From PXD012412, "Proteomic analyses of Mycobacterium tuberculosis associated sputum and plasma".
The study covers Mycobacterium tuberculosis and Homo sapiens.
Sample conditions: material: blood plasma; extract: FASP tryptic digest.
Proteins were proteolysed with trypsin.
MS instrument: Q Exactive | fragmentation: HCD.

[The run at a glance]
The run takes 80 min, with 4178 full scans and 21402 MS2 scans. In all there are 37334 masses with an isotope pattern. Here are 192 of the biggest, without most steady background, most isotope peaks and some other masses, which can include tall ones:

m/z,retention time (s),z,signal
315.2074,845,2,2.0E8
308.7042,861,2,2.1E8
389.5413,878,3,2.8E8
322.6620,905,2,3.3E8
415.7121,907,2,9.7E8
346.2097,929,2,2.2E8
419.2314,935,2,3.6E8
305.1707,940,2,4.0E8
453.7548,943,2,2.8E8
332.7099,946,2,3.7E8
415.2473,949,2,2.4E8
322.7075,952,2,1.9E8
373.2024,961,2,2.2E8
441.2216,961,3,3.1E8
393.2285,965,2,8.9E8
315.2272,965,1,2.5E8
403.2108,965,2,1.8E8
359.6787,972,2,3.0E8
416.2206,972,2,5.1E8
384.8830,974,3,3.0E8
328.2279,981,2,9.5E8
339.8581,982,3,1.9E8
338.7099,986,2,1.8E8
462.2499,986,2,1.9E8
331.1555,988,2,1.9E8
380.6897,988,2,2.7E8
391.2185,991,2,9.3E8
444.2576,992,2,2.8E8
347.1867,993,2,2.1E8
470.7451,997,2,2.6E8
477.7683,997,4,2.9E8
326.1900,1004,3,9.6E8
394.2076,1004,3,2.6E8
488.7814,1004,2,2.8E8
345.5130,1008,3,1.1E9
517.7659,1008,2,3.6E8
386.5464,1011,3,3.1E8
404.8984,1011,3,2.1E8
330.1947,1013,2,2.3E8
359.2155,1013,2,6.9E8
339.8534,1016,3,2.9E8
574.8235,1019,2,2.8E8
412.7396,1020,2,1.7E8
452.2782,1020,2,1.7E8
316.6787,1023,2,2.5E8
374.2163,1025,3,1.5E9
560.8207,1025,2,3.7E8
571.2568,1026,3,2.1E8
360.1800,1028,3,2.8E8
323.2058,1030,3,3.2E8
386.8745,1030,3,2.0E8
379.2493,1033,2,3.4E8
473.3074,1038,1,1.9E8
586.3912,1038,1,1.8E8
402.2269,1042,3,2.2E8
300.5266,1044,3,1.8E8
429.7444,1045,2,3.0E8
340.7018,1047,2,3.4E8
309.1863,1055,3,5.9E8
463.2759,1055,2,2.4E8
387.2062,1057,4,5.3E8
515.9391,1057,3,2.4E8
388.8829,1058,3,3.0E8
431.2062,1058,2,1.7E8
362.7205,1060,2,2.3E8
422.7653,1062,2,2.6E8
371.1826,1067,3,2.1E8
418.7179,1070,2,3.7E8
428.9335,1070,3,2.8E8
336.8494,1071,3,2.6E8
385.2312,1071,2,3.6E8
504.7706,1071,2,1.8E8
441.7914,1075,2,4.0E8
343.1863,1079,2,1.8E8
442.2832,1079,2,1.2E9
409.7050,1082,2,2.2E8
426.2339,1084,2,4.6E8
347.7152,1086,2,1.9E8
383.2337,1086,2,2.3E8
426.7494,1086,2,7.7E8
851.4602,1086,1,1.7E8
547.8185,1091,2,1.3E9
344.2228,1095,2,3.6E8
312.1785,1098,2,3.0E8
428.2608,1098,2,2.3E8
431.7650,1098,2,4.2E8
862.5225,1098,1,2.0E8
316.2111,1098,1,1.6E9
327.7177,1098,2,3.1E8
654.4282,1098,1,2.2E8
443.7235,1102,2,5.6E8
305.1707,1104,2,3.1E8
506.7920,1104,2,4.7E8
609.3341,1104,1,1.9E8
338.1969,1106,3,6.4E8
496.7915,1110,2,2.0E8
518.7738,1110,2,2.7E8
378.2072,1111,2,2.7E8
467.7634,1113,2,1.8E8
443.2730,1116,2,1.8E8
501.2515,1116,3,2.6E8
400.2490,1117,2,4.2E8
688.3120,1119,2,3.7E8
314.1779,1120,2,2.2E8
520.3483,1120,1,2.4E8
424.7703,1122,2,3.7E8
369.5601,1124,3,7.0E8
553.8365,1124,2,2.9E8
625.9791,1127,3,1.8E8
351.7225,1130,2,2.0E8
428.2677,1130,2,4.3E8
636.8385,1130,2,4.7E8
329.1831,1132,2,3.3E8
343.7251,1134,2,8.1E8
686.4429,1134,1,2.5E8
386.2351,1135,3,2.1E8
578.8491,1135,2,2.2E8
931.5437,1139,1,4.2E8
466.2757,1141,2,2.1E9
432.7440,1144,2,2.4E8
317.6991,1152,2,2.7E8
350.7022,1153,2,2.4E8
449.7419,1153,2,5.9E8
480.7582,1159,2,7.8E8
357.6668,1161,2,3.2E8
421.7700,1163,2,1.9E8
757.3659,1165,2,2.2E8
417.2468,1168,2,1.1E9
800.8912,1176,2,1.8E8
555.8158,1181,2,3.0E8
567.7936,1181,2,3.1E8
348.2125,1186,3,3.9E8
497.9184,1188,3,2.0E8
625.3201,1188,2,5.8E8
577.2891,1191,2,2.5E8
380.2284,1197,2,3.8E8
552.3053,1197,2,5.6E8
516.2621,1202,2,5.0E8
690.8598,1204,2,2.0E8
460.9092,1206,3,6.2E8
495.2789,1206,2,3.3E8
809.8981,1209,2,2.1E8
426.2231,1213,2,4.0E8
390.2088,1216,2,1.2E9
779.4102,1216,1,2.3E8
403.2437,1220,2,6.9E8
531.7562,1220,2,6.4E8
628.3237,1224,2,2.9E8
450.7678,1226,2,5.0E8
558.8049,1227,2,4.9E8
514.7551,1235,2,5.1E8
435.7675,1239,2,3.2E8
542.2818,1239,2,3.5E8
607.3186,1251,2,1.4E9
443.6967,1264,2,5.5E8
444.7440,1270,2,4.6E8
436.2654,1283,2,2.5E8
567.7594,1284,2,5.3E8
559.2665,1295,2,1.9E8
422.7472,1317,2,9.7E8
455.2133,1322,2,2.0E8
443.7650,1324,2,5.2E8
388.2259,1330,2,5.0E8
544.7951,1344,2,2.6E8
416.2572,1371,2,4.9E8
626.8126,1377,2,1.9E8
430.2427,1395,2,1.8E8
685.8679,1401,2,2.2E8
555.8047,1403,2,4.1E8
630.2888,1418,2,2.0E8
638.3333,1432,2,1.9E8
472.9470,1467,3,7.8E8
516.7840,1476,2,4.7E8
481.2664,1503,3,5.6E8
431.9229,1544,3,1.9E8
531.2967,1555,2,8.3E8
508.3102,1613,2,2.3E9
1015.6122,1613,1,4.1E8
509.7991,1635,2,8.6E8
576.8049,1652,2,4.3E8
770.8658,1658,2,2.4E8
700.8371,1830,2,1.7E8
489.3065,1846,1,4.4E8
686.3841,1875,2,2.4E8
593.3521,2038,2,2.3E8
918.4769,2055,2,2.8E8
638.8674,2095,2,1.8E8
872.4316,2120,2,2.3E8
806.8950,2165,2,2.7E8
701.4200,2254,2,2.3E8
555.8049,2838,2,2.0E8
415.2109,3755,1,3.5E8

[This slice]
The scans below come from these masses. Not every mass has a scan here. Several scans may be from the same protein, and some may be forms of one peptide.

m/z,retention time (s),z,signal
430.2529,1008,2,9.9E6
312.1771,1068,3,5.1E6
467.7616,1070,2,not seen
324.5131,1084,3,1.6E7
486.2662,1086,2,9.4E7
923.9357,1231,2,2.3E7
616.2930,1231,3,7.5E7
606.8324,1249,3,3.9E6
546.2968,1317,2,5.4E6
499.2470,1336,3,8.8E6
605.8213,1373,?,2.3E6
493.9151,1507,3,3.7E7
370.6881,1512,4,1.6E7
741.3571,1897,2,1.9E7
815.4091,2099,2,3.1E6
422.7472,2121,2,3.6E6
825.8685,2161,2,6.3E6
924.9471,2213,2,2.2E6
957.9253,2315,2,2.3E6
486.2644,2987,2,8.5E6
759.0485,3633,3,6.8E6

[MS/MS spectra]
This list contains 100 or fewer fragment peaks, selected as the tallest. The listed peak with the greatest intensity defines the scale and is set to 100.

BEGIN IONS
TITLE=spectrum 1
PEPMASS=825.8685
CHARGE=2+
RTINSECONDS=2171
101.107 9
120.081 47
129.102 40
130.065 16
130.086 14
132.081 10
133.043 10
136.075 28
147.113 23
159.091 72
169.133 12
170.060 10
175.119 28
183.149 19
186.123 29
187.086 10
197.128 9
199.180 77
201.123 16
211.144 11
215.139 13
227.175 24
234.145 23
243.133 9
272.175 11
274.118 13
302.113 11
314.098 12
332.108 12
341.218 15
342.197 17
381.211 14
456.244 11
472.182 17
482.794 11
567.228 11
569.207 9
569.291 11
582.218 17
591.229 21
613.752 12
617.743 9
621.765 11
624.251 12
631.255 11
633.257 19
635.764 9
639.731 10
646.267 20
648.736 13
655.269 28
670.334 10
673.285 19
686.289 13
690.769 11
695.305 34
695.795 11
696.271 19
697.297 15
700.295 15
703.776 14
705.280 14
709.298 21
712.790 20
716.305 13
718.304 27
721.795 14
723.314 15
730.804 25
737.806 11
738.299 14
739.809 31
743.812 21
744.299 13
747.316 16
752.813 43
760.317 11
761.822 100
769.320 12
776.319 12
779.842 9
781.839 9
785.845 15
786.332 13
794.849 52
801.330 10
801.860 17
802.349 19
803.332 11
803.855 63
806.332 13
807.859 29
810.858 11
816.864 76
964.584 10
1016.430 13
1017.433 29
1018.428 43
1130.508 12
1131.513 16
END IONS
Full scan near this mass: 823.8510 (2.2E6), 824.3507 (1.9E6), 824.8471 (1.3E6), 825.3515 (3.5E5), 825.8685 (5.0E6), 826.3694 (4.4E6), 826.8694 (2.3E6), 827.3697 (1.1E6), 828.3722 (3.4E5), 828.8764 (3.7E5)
Marked peaks: y1 147.113, y2 234.145, y3 381.211, y5 569.291, y6 670.334, y11(2+) 655.269, y12(2+) 712.790, y13(2+) 769.320, b2 227.175, b3 342.197, b4 456.244, y1-H2O 129.102, y1-NH3 130.086, y11-H2O(2+) 646.267, y12-H2O(2+) 703.776, y13-H2O(2+) 760.317, a2 199.180, precursor-H2O(2+) 816.864, imm K 101.107, imm F 120.081, imm W 159.091
Assignment: LLDNWDSVTSTFSK plus a calcium ion in place of two protons (+37.947 Da), site not determined (90%)
Source protein: Apolipoprotein A-I (APOA1, P02647)

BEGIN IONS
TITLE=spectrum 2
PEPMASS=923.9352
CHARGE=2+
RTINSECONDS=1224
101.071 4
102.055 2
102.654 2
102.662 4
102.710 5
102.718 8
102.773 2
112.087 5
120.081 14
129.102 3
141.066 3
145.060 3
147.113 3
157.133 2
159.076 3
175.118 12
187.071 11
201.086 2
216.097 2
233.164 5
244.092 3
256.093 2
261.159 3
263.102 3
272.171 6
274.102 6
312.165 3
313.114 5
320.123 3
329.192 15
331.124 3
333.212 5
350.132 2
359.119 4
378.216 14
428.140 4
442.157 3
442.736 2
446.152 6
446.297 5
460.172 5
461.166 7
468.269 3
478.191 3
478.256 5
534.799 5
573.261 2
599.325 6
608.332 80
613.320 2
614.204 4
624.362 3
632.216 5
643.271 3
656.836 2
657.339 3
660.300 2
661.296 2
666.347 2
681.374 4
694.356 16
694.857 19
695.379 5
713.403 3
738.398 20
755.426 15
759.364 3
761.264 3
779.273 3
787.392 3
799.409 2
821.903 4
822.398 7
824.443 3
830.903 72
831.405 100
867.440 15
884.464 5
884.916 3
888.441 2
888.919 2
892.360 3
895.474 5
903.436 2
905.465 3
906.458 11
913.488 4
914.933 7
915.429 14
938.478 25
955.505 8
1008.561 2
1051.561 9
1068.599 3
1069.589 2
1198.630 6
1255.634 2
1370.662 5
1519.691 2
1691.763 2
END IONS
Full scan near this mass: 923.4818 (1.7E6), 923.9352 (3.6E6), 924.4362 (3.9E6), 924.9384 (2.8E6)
Marked peaks: y1 175.118, y2 272.171, y3 329.192, y8 755.426, y9 884.464, y9(2+) 442.736, y10 955.505, y10(2+) 478.256, y11(2+) 534.799, y12(2+) 608.332, y14(2+) 694.356, y16(2+) 787.392, y17(2+) 830.903, b2 187.071, b3 274.102, b4 331.124, b7 632.216, b9 892.360, y3-NH3 312.165, y4-NH3 468.269, y6-NH3 624.362, y7-NH3 681.374, y8-NH3 738.398, y9-NH3 867.440, y10-NH3 938.478, y11-NH3 1051.561, y12-NH3 1198.630, y12-H2O(2+) 599.325, y13-H2O(2+) 656.836, y17-H2O(2+) 821.903, y17-NH3(2+) 822.398, b3-H2O 256.093, b4-H2O 313.114, b5-H2O 442.157, b7-H2O 614.204, a2 159.076, precursor-H2O(2+) 914.933, precursor-NH3(2+) 915.429, int(SG) 145.060, int(AE) 201.086, int(FL-CO) 233.164, int(GEG) 244.092, int(FL) 261.159, int(DF) 263.102, int(GDF) 320.123, int(GEGD) 359.119, imm E 102.055, imm R-NH3 112.087, imm F 120.081, y13-H2O(2+) 13C 657.339, y14(2+) 13C 694.857, y17(2+) 13C 831.405
Assignment: ADSGEGDFLAEGGGVRGPR (99%)
Source protein: Fibrinogen alpha chain (FGA, P02671)

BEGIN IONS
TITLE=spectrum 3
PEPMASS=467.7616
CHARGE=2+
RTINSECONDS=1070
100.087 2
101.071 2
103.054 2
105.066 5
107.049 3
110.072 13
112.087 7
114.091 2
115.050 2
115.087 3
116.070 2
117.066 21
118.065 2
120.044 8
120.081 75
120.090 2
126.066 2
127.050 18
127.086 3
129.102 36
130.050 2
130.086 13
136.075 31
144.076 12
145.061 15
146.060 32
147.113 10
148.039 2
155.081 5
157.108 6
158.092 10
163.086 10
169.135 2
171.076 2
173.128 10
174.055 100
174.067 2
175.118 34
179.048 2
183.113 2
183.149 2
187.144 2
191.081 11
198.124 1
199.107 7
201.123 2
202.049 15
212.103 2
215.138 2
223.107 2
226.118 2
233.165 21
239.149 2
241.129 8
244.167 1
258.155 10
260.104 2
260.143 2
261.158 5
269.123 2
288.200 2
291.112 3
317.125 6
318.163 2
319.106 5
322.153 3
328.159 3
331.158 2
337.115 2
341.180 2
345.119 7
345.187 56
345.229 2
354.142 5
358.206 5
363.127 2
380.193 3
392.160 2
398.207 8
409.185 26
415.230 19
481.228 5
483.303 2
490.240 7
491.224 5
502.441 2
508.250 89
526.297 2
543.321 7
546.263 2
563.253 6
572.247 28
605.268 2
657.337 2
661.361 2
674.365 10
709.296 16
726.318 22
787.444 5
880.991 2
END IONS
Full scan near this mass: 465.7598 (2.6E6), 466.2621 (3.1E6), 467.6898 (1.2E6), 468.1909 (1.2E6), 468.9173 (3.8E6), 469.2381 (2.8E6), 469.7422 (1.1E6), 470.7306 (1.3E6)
Marked peaks: y1 147.113, y3 358.206, y4 415.230, y5 543.321, y7 787.444, b2 261.158, b6 674.365, y1-H2O 129.102, y1-NH3 130.086, y3-NH3 341.180, y5-NH3 526.297, b6-NH3 657.337, a2 233.165, imm F 120.081
Assignment: FLMKGPNK (99%)
Source protein: Complement factor H (CFH, P08603)

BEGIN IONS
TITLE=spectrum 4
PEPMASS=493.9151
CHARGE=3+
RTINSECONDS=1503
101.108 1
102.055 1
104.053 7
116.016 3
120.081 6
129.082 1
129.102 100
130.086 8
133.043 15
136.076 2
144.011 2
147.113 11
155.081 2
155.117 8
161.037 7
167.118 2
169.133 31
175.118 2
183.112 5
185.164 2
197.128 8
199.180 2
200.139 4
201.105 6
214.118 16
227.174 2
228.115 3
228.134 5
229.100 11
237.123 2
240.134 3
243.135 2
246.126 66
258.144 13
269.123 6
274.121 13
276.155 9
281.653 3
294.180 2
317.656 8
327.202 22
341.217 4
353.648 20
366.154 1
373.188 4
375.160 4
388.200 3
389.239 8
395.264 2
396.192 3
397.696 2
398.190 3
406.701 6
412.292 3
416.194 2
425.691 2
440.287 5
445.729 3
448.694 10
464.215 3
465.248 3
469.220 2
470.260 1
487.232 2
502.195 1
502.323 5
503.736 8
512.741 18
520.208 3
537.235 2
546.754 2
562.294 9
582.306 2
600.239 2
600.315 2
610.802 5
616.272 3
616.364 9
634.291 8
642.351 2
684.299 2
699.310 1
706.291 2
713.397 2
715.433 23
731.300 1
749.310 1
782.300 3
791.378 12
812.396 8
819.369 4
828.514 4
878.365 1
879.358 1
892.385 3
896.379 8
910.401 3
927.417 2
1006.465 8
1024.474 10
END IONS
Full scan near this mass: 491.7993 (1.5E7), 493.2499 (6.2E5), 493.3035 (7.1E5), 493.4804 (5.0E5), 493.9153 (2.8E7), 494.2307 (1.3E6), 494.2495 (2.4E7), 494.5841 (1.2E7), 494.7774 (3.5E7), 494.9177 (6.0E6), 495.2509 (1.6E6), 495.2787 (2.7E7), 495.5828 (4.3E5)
Marked peaks: y1 147.113, y2 294.180, y4 465.248, y5 562.294, y5(2+) 281.653, y8 927.417, y8(2+) 464.215, y9 1024.474, y9(2+) 512.741, y11(2+) 610.802, b6 706.291, b6(2+) 353.648, b7 819.369, y1-H2O 129.102, y1-NH3 130.086, y8-NH3 910.401, y9-H2O 1006.465, y9-H2O(2+) 503.736, a7 791.378, imm K 101.108, imm M 104.053, imm F 120.081
Assignment: MKPVPDLVPGNFK with a calcium ion in place of two protons (+37.947 Da) (unlocalised) (90%)
Source protein: Fibrinogen alpha chain (FGA, P02671)

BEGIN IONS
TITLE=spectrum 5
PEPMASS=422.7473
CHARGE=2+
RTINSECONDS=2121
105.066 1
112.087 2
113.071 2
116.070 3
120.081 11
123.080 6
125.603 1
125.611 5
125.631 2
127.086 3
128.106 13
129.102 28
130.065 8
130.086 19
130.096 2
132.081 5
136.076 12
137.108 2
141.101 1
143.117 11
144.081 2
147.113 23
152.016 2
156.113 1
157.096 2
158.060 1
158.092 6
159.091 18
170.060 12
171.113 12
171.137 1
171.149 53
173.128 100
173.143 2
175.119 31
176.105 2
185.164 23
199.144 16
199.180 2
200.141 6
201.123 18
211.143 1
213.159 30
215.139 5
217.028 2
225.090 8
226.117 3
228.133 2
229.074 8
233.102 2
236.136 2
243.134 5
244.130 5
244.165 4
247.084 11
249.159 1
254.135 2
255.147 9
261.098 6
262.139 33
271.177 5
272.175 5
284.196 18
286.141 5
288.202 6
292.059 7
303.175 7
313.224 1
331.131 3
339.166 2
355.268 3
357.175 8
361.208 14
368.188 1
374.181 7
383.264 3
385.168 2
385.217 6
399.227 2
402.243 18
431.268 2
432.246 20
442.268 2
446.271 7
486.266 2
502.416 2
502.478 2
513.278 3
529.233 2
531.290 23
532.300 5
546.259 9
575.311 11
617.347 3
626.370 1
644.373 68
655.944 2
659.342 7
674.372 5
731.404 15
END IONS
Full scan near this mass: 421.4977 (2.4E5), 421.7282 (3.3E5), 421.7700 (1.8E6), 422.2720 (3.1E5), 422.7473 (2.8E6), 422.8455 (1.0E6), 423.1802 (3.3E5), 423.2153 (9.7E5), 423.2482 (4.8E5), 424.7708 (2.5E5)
Marked peaks: y1 175.119, y2 288.202, y3 402.243, y4 531.290, y5 644.373, b2 201.123, y1-NH3 158.092, y2-NH3 271.177, y3-NH3 385.217, y4-H2O 513.278, a2 173.128, int(LEN-H2O) 339.166, int(LEN) 357.175, imm R-NH3 112.087
Assignment: SILENLR (75%) or none of these (25%)
Source protein: Fibrinogen beta chain (FGB, P02675), if the peptide is right

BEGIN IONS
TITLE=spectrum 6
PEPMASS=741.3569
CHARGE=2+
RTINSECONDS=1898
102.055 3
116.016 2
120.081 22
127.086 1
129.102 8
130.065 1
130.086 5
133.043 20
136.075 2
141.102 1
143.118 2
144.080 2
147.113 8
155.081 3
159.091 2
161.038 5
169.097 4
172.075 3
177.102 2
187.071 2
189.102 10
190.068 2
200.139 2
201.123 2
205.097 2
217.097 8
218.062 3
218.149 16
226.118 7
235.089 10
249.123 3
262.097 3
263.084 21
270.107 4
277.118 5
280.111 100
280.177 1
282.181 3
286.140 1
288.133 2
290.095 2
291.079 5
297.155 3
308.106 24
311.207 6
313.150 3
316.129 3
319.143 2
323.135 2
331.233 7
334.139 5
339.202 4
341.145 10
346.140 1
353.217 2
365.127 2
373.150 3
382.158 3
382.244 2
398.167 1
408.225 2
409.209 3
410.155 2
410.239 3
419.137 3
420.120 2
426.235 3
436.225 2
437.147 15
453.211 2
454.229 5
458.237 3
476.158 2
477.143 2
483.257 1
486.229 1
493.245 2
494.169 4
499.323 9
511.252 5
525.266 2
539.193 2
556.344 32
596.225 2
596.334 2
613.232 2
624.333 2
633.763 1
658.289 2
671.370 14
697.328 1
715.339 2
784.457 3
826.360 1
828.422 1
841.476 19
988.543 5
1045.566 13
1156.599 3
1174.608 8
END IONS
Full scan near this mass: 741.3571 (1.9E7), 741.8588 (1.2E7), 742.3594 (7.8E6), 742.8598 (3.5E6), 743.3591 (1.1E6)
Marked peaks: y1 147.113, y2 218.149, y3 331.233, y5 499.323, y6 556.344, y7 671.370, y8 784.457, y9 841.476, y10 988.543, y11 1045.566, y12 1174.608, b2 308.106, b3 437.147, b4 494.169, y1-H2O 129.102, y1-NH3 130.086, y2-H2O 200.139, y2-NH3 201.123, y12-H2O 1156.599, b2-H2O 290.095, b3-H2O 419.137, b4-H2O 476.158, a1 133.043, a2 280.111, int(GP-CO) 127.086, int(PA-CO) 141.102, int(GP) 155.081, int(PA) 169.097, int(GF-CO) 177.102, int(EG) 187.071, int(GF) 205.097, int(GPA) 226.118, int(FE-CO) 249.123, int(DGP) 270.107, int(FE) 277.118, int(PAI) 282.181, int(GID) 286.140, int(FEG-H2O) 316.129, int(FEG) 334.139, int(GPAI) 339.202, int(DGPA) 341.145, int(PAIA) 353.217, imm E 102.055, imm F 120.081
Assignment: C[Carbamidomethyl]FEGFGIDGPAIAK (99%)
Source protein: Complement factor H (CFH, P08603)

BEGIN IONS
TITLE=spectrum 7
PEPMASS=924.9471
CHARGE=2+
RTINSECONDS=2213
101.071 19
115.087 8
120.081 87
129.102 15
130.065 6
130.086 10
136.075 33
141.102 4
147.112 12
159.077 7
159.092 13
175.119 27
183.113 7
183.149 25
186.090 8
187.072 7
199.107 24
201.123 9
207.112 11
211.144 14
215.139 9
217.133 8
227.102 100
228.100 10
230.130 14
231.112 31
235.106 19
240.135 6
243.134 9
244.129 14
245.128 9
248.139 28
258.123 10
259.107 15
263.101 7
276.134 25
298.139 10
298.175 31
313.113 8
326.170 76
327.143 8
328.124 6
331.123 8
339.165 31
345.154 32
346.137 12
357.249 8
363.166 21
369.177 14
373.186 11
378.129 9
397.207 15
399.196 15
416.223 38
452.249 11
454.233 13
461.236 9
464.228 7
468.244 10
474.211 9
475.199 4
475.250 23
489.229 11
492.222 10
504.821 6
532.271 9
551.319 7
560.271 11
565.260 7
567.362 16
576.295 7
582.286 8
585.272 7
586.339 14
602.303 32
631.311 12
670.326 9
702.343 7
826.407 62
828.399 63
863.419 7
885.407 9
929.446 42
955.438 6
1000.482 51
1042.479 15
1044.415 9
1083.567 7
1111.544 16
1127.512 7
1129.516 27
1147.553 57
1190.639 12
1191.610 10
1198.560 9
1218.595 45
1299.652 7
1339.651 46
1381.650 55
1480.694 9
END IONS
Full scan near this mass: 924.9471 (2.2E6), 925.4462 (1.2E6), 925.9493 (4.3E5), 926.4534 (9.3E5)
Marked peaks: y1 175.119, y4 416.223, y5 602.303, y7 828.399, y8 929.446, y9 1000.482, y10 1147.553, y11 1218.595, y12 1381.650, b3 240.135, b4 369.177, b5 468.244, b6 631.311, b7 702.343, y4-NH3 399.196, y5-NH3 585.272, a2 115.087, int(APE) 298.139, int(PEV) 326.170, int(APEV) 397.207, int(PEVYA) 560.271, imm F 120.081, imm Y 136.075, imm W 159.092
Assignment: AAPEVYAFATPEWPGSR (99%)
Source protein: Immunoglobulin epsilon heavy chain (P0DOX4) (or a close relative)

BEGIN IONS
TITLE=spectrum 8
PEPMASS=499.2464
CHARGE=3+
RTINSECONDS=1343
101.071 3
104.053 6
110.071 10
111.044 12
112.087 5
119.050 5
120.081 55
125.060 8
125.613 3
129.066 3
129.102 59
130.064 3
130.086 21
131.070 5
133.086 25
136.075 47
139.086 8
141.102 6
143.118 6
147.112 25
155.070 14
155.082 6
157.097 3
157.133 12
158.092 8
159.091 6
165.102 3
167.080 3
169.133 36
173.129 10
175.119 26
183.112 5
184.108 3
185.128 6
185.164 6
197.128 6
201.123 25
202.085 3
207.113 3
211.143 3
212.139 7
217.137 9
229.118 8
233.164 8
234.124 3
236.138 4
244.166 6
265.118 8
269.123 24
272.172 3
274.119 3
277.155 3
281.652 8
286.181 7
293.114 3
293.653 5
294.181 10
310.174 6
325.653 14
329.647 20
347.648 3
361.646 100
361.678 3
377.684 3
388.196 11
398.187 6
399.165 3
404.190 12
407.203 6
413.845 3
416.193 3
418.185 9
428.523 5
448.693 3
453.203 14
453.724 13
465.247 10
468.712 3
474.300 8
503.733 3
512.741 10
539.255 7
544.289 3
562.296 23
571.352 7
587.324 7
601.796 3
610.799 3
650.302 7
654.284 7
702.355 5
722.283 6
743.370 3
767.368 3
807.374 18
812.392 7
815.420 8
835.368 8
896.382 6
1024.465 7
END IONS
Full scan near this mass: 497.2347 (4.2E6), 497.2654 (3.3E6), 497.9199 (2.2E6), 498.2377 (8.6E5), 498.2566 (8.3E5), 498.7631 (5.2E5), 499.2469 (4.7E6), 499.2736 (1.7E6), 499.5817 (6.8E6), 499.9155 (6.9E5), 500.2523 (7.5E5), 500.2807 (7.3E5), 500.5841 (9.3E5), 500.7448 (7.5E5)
Compared with scan 4, the neutral mass is about 15.99 Da heavier. Recurring here: scan 4's y1, y2, y4, y5, y5(2+), y9, y9(2+) and y11(2+). Shifted by that mass, divided by the ion's charge: that scan's b6 to 722.283, b6(2+) to 361.646, b7 to 835.368.
Marked peaks: y1 147.112, y2 294.181, y4 465.247, y5 562.296, y5(2+) 281.652, y9 1024.465, y9(2+) 512.741, y11(2+) 610.799, b6 722.283, b6(2+) 361.646, b7 835.368, b7(2+) 418.185, y1-H2O 129.102, y1-NH3 130.086, y2-NH3 277.155, y9-H2O(2+) 503.733, y11-H2O(2+) 601.796, b2-CH4SO 212.139, a7 807.374, int(PGN) 269.123, int(PGNF) 416.193, imm M 104.053, imm F 120.081
Assignment: M[Oxidation]KPVPDLVPGNFK + a calcium ion in place of two protons (+37.947 Da) (site open) (85%) or MKP[Oxidation]VPDLVPGNFK + a calcium ion in place of two protons (+37.947 Da) (site open) (5%)
The site of the modification is ambiguous.
Source protein: Fibrinogen alpha chain (FGA, P02671)

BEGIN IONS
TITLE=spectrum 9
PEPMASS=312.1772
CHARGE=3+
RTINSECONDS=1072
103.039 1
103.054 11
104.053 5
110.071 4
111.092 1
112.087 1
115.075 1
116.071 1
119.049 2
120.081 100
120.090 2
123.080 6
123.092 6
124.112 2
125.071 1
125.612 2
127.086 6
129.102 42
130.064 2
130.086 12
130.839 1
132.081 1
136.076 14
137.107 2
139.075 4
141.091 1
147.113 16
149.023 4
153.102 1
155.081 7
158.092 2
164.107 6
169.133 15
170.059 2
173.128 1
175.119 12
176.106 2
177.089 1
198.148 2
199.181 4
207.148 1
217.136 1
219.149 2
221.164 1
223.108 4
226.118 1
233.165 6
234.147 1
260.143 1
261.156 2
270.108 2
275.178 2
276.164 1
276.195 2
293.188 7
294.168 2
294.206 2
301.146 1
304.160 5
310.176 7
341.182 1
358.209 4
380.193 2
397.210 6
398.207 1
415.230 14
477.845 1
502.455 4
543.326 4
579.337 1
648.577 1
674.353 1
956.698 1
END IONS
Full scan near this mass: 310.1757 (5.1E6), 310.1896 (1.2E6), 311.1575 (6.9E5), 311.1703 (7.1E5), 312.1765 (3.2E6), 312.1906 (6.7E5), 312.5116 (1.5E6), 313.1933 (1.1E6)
Same neutral mass as scan 3, at another charge and at about the same time. Recurring here: that scan's y1, y3, y4 and y5.
Marked peaks: y1 147.113, y3 358.209, y4 415.230, y5 543.326, y1-H2O 129.102, y1-NH3 130.086, y3-NH3 341.182, y4-NH3 398.207, a2 233.165, int(GP-CO) 127.086, int(GP) 155.081, int(MK) 260.143, imm M 104.053, imm F 120.081
Assignment: FLMKGPNK (99%)
Source protein: Complement factor H (CFH, P08603)

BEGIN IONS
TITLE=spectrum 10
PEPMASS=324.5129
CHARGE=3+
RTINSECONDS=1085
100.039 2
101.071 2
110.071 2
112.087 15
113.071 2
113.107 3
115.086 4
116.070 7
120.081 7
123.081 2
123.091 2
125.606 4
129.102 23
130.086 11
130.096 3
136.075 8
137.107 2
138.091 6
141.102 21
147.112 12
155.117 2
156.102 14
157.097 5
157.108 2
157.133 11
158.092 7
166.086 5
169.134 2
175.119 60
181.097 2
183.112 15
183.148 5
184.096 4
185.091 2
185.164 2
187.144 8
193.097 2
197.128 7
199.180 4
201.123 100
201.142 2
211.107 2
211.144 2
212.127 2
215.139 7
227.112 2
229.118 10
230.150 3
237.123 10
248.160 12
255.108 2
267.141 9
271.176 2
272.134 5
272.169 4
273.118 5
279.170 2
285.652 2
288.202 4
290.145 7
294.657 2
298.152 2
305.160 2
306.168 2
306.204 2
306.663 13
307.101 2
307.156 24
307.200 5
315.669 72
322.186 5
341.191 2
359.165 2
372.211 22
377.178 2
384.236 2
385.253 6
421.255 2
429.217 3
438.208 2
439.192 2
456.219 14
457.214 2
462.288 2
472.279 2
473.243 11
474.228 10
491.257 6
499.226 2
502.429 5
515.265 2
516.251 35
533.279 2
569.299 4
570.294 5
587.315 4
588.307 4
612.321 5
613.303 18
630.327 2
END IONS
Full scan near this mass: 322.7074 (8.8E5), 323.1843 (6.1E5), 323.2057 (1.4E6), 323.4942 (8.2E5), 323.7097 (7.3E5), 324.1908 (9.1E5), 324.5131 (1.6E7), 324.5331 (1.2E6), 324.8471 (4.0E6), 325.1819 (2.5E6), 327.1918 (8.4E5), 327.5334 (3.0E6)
Marked peaks: y1 175.119, y2 290.145, y4 533.279, y4(2+) 267.141, y5 630.327, y5(2+) 315.669, y6(2+) 372.211, b2 229.118, y1-H2O 157.108, y1-NH3 158.092, y2-H2O 272.134, y2-NH3 273.118, y3-NH3 429.217, y4-H2O 515.265, y4-NH3 516.251, y5-H2O 612.321, y5-NH3 613.303, y5-H2O(2+) 306.663, y5-NH3(2+) 307.156, b2-H2O 211.107, a2 201.123, int(PS-CO) 157.097, int(LP-CO) 183.148, int(PS) 185.091, int(LP) 211.144, int(PSR) 341.191, int(SRD) 359.165, int(PSRD) 456.219, imm R-NH3 112.087
Assignment: DLLPSRDR (99%)
Source protein: Fibrinogen alpha chain (FGA, P02671)

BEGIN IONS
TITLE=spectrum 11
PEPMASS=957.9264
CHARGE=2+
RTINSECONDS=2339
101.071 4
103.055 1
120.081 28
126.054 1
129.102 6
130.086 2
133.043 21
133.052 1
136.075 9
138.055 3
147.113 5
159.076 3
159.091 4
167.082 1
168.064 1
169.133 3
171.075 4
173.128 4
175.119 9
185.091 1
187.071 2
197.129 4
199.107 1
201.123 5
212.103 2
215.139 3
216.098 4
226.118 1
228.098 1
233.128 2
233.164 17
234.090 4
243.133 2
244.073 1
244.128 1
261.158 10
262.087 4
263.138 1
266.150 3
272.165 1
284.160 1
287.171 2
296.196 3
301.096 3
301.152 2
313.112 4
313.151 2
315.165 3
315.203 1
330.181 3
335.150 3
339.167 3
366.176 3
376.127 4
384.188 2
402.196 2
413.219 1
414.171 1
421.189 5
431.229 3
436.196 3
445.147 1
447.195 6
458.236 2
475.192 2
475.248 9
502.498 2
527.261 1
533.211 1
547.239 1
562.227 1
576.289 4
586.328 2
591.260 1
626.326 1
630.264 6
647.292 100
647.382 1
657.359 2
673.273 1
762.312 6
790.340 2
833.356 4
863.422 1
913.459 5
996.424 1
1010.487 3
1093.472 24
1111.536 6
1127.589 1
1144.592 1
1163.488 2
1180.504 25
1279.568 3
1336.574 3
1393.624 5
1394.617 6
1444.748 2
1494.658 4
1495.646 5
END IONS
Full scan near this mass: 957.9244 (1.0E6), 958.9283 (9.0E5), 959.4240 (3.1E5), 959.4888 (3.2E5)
Marked peaks: y1 175.119, y2 335.150, y3 436.196, y5 647.292, y6 762.312, y7 833.356, y8 996.424, y9 1093.472, y9(2+) 547.239, y10 1180.504, y11 1279.568, y13 1393.624, y14 1494.658, b2 261.158, b3 421.189, y4-NH3 533.211, y5-NH3 630.264, y10-NH3 1163.488, a2 233.164, int(TG) 159.076, int(SP-H2O) 167.082, int(SP) 185.091, int(AD) 187.071, int(PN) 212.103, int(NT) 216.098, int(GVS-H2O) 226.118, int(C[Carbamidomethyl]T-CO) 234.090, int(C[Carbamidomethyl]T-H2O) 244.073, int(GVS) 244.128, int(C[Carbamidomethyl]T) 262.087, int(VSP-H2O) 266.150, int(VSP) 284.160, int(GGVS) 301.152, int(PNT) 313.151, int(TGGV) 315.165, int(NTC[Carbamidomethyl]) 376.127, imm F 120.081, imm C(cam) 133.043, imm Y 136.075, y13 13C 1394.617
Assignment: FLC[Carbamidomethyl]TGGVSPYADPNTC[Carbamidomethyl]R (99%)
Source protein: Complement factor B (CFB, P00751)

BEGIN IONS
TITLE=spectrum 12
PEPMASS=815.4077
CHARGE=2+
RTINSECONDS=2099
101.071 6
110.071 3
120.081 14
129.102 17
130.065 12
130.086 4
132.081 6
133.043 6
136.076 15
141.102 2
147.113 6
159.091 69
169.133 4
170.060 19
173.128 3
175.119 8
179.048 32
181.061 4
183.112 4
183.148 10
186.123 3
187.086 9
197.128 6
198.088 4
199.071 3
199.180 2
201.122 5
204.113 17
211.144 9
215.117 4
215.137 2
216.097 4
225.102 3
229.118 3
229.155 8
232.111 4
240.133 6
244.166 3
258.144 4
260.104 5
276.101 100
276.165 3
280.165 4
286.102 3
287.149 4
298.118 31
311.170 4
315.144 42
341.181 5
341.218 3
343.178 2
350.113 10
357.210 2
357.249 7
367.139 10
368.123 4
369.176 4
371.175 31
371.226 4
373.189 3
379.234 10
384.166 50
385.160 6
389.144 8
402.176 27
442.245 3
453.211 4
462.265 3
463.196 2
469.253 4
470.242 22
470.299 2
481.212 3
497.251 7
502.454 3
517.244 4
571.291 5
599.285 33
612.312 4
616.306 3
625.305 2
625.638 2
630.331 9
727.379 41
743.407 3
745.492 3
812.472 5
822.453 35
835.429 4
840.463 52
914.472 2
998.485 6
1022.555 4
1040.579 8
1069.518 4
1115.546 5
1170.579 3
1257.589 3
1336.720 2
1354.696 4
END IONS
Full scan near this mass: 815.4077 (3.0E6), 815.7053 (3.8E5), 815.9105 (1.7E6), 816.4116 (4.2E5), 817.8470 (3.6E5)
Marked peaks: y1 179.048, y2 276.101, y7(2+) 453.211, y9 1115.546, b2 315.144, b3 402.176, b5 612.312, y3-H2O 371.175, y6-H2O 727.379, b2-NH3 298.118, b3-H2O 384.166, b4-H2O 497.251, a2 287.149, int(SI-CO) 173.128, int(SI-H2O) 183.112, int(IP-CO) 183.148, int(QS-H2O) 198.088, int(SI) 201.122, int(IP) 211.144, int(QS) 216.097, int(VE) 229.118, int(C[Carbamidomethyl]V-CO) 232.111, int(EK-H2O) 240.133, int(EK) 258.144, int(C[Carbamidomethyl]V) 260.104, int(VEK) 357.210, int(EKI) 371.226, int(LC[Carbamidomethyl]V) 373.189, int(PLC[Carbamidomethyl]V) 470.242, int(VEKI) 470.299, int(C[Carbamidomethyl]VEK) 517.244, int(PLC[Carbamidomethyl]VE) 599.285, imm Q 101.071, imm C(cam) 133.043, imm W 159.091
Assignment: WQSIPLC[Carbamidomethyl]VEKIPC[Carbamidomethyl] (99%)
Source protein: Complement factor H (CFH, P08603)

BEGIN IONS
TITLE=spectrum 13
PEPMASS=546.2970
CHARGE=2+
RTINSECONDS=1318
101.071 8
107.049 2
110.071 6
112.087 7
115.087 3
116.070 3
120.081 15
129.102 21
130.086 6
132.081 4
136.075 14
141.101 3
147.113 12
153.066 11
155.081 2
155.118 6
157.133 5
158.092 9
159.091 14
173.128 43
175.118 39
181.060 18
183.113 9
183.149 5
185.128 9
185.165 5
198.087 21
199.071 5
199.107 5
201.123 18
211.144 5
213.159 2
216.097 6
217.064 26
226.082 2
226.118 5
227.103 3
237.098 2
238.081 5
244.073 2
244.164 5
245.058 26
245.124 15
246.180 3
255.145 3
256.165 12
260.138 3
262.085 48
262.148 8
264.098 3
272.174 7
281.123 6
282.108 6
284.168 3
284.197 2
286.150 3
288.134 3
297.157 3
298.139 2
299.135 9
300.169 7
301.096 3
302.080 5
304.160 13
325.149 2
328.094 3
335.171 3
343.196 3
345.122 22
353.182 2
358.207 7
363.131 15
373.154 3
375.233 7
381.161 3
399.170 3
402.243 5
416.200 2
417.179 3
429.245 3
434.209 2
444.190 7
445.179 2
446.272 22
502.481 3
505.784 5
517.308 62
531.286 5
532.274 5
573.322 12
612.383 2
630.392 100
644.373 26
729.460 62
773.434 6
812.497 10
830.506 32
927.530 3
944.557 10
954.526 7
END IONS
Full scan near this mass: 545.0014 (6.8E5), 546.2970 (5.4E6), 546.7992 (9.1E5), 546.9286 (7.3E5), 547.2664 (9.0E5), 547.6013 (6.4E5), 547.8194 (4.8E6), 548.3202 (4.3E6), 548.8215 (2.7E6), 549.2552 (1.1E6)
Marked peaks: y1 175.118, y2 262.148, y3 375.233, y4 446.272, y5 517.308, y6 630.392, y7 729.460, y8 830.506, y9 944.557, b2 262.085, b3 363.131, y1-NH3 158.092, y2-NH3 245.124, y3-NH3 358.207, y4-NH3 429.245, y6-H2O 612.383, y8-H2O 812.497, y9-NH3 927.530, b2-CH4SO 198.087, b2-H2O 244.073, b2-NH3 245.058, b3-CH4SO 299.135, b3-H2O 345.122, b4-H2O 444.190, b4-NH3 445.179, int(IA-CO) 157.133, int(TV-CO) 173.128, int(TV-H2O) 183.113, int(IA) 185.128, int(VI-CO) 185.165, int(TV) 201.123, int(VI) 213.159, int(NT) 216.097, int(IAA) 256.165, int(VIA) 284.197, int(AALS) 343.196, imm R-NH3 112.087
Assignment: M[Oxidation]NTVIAALSR (99%)
Source protein: Corticosteroid-binding globulin (SERPINA6, P08185)

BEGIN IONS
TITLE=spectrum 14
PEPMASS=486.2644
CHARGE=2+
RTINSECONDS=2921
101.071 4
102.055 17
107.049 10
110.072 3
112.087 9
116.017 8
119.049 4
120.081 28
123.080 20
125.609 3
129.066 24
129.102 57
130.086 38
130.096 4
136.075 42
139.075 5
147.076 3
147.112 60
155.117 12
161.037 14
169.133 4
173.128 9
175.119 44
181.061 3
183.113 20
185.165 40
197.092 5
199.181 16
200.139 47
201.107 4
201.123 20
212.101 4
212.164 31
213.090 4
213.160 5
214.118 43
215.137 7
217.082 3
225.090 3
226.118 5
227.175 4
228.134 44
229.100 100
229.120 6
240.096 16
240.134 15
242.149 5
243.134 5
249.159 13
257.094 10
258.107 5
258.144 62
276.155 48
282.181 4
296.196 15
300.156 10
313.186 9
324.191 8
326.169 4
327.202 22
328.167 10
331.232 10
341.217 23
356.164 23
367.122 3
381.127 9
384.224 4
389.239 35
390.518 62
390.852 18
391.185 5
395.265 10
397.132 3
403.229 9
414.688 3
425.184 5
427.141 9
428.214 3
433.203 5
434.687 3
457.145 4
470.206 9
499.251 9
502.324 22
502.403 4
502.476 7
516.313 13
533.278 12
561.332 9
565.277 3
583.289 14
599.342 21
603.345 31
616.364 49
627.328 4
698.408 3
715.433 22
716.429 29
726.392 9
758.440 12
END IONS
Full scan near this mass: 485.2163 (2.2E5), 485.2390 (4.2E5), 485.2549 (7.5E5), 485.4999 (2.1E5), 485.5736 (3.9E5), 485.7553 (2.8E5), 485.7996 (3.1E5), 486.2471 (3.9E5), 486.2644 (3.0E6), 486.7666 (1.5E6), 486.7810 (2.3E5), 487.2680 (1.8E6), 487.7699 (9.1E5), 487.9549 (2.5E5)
Marked peaks: y1 147.112, y2 276.155, y3 389.239, y4 502.324, y5 616.364, y6 715.433, b2 257.094, b3 356.164, b4 470.206, b5 583.289, y1-H2O 129.102, y1-NH3 130.086, y2-H2O 258.144, y5-NH3 599.342, y6-NH3 698.408, b5-H2O 565.277, a1 116.017, a2 229.100, a3 328.167, int(LVN) 327.202, int(NLI) 341.217, imm E 102.055
Assignment: C[Pyro-carbamidomethyl]LVNLIEK (75%) or none of these (25%)
Source protein: Complement factor B (CFB, P00751), if the peptide is right

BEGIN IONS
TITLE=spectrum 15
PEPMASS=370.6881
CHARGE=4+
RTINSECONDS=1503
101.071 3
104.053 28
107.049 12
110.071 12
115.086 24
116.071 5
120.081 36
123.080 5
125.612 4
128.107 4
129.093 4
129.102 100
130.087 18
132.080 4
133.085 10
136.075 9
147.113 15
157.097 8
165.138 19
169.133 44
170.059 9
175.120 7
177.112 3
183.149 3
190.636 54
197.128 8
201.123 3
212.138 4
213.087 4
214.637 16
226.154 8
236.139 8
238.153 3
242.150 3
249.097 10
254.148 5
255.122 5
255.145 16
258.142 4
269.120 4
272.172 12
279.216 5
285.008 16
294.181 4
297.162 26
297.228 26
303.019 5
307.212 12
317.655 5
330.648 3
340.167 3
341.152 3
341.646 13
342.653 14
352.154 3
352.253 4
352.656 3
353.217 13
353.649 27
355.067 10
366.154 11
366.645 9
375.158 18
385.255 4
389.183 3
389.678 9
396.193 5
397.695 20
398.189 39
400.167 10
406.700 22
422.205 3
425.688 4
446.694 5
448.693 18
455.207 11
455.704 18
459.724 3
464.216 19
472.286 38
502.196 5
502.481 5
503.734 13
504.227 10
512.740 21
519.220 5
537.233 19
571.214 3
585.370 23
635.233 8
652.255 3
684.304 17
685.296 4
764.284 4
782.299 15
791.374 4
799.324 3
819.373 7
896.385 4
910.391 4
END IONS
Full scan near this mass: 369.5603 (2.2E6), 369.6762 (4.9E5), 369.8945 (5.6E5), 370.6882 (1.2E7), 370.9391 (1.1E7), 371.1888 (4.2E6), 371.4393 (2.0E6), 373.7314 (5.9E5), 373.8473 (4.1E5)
The same neutral mass as scan 4, at another charge and at about the same time. Shared peaks include that scan's b6(2+), b7, y1, y2, y8(2+) and y9(2+).
Marked peaks: y1 147.113, y2 294.181, y8(2+) 464.216, y9(2+) 512.740, b6(2+) 353.649, b7 819.373, b8(2+) 459.724, y1-H2O 129.102, y1-NH3 130.087, y8-NH3 910.391, y8-H2O(2+) 455.207, y8-NH3(2+) 455.704, y9-H2O(2+) 503.734, y9-NH3(2+) 504.227, b3-NH3 340.167, a7 791.374, imm M 104.053, imm F 120.081
Assignment: MKPVPDLVPGNFK, carrying a calcium ion in place of two protons (+37.947 Da) at an undetermined site (90%)
Source protein: Fibrinogen alpha chain (FGA, P02671)

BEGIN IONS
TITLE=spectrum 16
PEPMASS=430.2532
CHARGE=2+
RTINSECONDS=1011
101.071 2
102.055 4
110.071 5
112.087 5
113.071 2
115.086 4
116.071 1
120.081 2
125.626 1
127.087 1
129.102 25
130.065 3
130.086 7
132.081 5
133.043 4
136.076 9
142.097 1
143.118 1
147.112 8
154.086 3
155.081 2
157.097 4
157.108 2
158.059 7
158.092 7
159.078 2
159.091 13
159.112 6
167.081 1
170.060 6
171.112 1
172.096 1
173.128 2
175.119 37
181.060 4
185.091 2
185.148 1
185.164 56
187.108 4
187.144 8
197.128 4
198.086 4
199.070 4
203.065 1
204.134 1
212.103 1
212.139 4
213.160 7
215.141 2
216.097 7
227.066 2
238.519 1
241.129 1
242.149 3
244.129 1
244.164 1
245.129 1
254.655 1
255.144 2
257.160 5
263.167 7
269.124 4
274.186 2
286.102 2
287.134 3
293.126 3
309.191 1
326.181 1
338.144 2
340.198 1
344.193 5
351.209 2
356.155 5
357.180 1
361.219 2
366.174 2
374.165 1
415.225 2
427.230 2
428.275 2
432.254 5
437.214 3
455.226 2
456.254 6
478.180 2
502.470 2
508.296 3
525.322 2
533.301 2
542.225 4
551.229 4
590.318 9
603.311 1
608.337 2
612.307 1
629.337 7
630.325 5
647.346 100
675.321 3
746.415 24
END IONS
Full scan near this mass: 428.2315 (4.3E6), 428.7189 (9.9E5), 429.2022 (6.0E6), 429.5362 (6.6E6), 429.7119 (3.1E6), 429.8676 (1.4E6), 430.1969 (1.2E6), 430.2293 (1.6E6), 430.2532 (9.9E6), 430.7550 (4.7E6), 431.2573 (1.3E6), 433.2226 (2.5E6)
Marked peaks: y1 175.119, y2 274.186, y3 361.219, y4 432.254, y5 533.301, y6 590.318, y7 647.346, y8 746.415, b2 213.160, y1-H2O 157.108, y1-NH3 158.092, y2-NH3 257.160, y3-NH3 344.193, y4-NH3 415.225, y7-H2O 629.337, y7-NH3 630.325, b4-H2O 309.191, a2 185.164, int(VG-CO) 129.102, int(VG) 157.097, int(GT) 159.078, int(SV-CO) 159.112, int(SV) 187.108, int(GGT-H2O) 198.086, int(GGT) 216.097, int(GGTA) 287.134, imm R-NH3 112.087
Assignment: IVGGTASVR (99%)
Source protein: Coagulation factor XI (F11, P03951)

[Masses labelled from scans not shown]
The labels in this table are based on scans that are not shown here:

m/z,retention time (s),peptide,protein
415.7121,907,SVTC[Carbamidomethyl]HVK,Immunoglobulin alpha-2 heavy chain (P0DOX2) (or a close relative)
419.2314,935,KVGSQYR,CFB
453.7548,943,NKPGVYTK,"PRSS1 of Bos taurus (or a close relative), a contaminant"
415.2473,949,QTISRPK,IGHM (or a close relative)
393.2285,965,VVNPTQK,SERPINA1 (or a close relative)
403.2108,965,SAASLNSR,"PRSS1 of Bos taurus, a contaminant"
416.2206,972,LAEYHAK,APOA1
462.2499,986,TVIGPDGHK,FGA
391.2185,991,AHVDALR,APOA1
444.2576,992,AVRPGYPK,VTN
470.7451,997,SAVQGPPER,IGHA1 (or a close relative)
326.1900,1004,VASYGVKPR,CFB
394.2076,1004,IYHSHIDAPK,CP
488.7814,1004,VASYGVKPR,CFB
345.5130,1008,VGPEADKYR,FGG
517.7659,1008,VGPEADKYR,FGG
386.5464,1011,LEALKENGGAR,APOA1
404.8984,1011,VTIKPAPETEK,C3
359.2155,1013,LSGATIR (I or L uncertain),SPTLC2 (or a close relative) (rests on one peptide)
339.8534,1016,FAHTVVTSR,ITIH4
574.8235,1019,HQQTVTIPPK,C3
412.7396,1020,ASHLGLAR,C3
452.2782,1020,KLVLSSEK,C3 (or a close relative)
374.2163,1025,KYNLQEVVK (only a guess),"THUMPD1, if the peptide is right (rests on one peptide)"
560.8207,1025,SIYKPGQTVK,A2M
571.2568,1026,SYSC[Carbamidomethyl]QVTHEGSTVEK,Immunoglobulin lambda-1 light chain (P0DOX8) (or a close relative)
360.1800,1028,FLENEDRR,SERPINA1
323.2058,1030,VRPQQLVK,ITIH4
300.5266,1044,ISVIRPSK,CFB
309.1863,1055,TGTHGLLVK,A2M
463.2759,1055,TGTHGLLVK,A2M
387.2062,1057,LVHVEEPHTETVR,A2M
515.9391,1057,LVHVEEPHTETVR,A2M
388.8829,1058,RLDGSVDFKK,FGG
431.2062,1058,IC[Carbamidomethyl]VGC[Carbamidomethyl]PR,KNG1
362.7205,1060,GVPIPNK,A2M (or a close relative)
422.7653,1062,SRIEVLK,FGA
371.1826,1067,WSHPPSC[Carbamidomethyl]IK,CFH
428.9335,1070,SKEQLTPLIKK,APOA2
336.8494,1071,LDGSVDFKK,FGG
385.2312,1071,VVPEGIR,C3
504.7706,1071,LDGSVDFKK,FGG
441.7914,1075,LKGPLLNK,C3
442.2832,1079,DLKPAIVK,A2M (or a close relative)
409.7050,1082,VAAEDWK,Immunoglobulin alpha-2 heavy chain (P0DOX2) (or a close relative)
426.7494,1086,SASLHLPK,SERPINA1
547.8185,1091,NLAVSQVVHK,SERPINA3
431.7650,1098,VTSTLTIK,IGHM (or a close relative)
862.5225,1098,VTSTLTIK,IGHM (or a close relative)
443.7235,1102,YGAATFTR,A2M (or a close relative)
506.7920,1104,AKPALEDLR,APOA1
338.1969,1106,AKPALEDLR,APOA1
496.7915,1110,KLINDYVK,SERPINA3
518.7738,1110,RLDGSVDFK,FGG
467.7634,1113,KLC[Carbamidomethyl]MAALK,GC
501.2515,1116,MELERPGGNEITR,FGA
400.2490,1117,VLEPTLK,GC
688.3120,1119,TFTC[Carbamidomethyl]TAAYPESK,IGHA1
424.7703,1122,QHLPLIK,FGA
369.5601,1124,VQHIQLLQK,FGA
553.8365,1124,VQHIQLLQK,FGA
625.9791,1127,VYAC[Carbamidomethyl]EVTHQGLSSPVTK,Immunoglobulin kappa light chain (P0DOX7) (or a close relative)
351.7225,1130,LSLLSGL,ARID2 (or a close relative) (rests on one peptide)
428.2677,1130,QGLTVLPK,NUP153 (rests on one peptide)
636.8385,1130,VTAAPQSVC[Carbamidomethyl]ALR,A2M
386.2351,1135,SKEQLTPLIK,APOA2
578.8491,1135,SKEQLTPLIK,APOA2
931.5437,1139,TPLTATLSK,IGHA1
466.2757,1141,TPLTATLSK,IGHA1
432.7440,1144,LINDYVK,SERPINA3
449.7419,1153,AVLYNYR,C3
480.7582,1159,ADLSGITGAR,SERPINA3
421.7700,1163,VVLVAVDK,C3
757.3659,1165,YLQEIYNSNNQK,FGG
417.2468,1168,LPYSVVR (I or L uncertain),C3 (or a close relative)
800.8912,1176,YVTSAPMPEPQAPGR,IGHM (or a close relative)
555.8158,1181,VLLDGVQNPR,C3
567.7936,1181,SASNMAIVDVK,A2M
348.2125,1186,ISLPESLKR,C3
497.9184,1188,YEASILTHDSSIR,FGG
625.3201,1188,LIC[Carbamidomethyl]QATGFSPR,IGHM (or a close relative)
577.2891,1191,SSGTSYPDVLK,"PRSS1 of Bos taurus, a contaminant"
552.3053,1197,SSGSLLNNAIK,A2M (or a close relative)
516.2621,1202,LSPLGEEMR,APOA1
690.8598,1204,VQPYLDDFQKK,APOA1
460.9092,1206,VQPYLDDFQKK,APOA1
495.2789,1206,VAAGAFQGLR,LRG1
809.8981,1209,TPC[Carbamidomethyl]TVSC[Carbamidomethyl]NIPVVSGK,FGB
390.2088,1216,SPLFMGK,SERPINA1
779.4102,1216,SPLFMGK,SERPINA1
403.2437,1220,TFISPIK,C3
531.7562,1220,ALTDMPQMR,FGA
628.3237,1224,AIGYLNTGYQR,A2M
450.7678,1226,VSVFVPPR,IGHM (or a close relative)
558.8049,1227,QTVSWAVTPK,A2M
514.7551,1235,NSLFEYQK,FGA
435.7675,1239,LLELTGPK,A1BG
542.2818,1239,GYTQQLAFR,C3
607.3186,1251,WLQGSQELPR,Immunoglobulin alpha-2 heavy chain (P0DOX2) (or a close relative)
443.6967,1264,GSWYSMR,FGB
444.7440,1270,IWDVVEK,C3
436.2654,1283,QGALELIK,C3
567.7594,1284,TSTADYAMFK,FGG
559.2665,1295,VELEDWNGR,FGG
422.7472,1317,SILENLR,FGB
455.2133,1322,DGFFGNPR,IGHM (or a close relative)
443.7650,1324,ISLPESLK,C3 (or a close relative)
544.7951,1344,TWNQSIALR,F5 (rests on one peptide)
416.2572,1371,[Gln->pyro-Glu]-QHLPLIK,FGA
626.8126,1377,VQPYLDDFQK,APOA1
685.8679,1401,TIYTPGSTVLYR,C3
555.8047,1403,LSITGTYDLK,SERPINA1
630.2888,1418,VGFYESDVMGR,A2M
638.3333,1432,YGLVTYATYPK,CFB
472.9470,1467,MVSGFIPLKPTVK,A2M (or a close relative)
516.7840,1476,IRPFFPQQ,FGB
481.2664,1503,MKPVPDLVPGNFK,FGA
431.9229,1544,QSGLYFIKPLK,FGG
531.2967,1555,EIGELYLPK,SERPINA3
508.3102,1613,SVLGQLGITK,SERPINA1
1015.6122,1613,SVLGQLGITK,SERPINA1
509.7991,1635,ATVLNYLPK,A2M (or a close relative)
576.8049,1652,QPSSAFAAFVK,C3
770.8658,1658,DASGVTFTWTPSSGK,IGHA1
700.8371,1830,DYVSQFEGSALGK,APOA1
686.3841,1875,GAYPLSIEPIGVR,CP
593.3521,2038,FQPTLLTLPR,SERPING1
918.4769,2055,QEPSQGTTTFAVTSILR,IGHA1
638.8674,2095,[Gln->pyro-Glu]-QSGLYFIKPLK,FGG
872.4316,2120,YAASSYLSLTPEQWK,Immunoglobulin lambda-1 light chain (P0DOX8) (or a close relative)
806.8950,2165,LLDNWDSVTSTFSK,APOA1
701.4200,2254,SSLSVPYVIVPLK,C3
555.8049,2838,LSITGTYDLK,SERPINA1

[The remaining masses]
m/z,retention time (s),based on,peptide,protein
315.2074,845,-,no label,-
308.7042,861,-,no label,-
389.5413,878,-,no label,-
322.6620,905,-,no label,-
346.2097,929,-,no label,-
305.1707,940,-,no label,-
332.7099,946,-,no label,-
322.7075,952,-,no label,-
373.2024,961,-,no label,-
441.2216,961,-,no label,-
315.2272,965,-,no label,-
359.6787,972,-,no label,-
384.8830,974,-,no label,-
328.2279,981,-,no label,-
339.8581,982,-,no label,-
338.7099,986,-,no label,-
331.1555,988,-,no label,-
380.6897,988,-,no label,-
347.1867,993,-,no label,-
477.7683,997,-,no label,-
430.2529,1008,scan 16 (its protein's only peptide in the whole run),IVGGTASVR,F11 (rests on one peptide)
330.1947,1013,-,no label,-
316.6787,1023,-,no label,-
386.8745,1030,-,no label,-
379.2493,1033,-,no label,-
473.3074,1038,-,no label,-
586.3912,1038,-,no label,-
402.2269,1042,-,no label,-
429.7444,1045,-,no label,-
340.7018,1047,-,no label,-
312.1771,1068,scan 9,FLMKGPNK,CFH
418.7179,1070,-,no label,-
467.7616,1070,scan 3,FLMKGPNK,CFH
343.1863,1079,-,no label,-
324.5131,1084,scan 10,DLLPSRDR,FGA
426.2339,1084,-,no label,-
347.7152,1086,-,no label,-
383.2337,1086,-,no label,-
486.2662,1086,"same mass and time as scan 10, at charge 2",DLLPSRDR,FGA
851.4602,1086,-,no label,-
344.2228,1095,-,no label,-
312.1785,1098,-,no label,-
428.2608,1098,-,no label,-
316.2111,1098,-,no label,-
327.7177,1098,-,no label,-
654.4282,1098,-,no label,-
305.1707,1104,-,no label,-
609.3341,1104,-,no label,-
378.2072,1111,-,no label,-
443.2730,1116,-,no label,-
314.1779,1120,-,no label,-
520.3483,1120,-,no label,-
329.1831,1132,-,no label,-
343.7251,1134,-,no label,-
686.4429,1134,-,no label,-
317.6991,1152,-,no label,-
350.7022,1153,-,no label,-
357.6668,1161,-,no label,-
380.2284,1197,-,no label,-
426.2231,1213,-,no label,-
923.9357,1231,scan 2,ADSGEGDFLAEGGGVRGPR,FGA
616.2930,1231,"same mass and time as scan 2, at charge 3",ADSGEGDFLAEGGGVRGPR,FGA
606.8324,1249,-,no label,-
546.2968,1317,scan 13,M[Oxidation]NTVIAALSR,SERPINA6
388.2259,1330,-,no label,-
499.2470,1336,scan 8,M[Oxidation]KPVPDLVPGNFK with a calcium ion in place of two protons (+37.947 Da) (unlocalised) (site uncertain),FGA
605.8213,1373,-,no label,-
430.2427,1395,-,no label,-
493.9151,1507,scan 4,"MKPVPDLVPGNFK plus a calcium ion in place of two protons (+37.947 Da), site not determined",FGA
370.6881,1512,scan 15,MKPVPDLVPGNFK with a calcium ion in place of two protons (+37.947 Da); the site is not settled,FGA
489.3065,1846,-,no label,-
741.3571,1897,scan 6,C[Carbamidomethyl]FEGFGIDGPAIAK,CFH
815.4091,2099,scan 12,WQSIPLC[Carbamidomethyl]VEKIPC[Carbamidomethyl],CFH
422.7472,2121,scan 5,SILENLR (uncertain),"FGB, if the peptide is right"
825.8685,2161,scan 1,LLDNWDSVTSTFSK with a calcium ion in place of two protons (+37.947 Da) (unlocalised),APOA1
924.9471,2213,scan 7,AAPEVYAFATPEWPGSR,Immunoglobulin epsilon heavy chain (P0DOX4) (or a close relative)
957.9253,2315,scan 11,FLC[Carbamidomethyl]TGGVSPYADPNTC[Carbamidomethyl]R,CFB
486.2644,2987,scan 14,C[Pyro-carbamidomethyl]LVNLIEK (uncertain),"CFB, if the peptide is right"
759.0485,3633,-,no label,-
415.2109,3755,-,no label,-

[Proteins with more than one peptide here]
- Scans 2, 4, 8, 10 and 15: 3 peptides of Fibrinogen alpha chain (FGA, P02671). These scans cover residues 20-38, 211-218 and 226-238 of its 866 residues.
- Scans 3, 6, 9 and 12: 3 peptides of Complement factor H (CFH, P08603). These scans cover residues 663-670, 858-870 and 959-972 of its 1231 residues.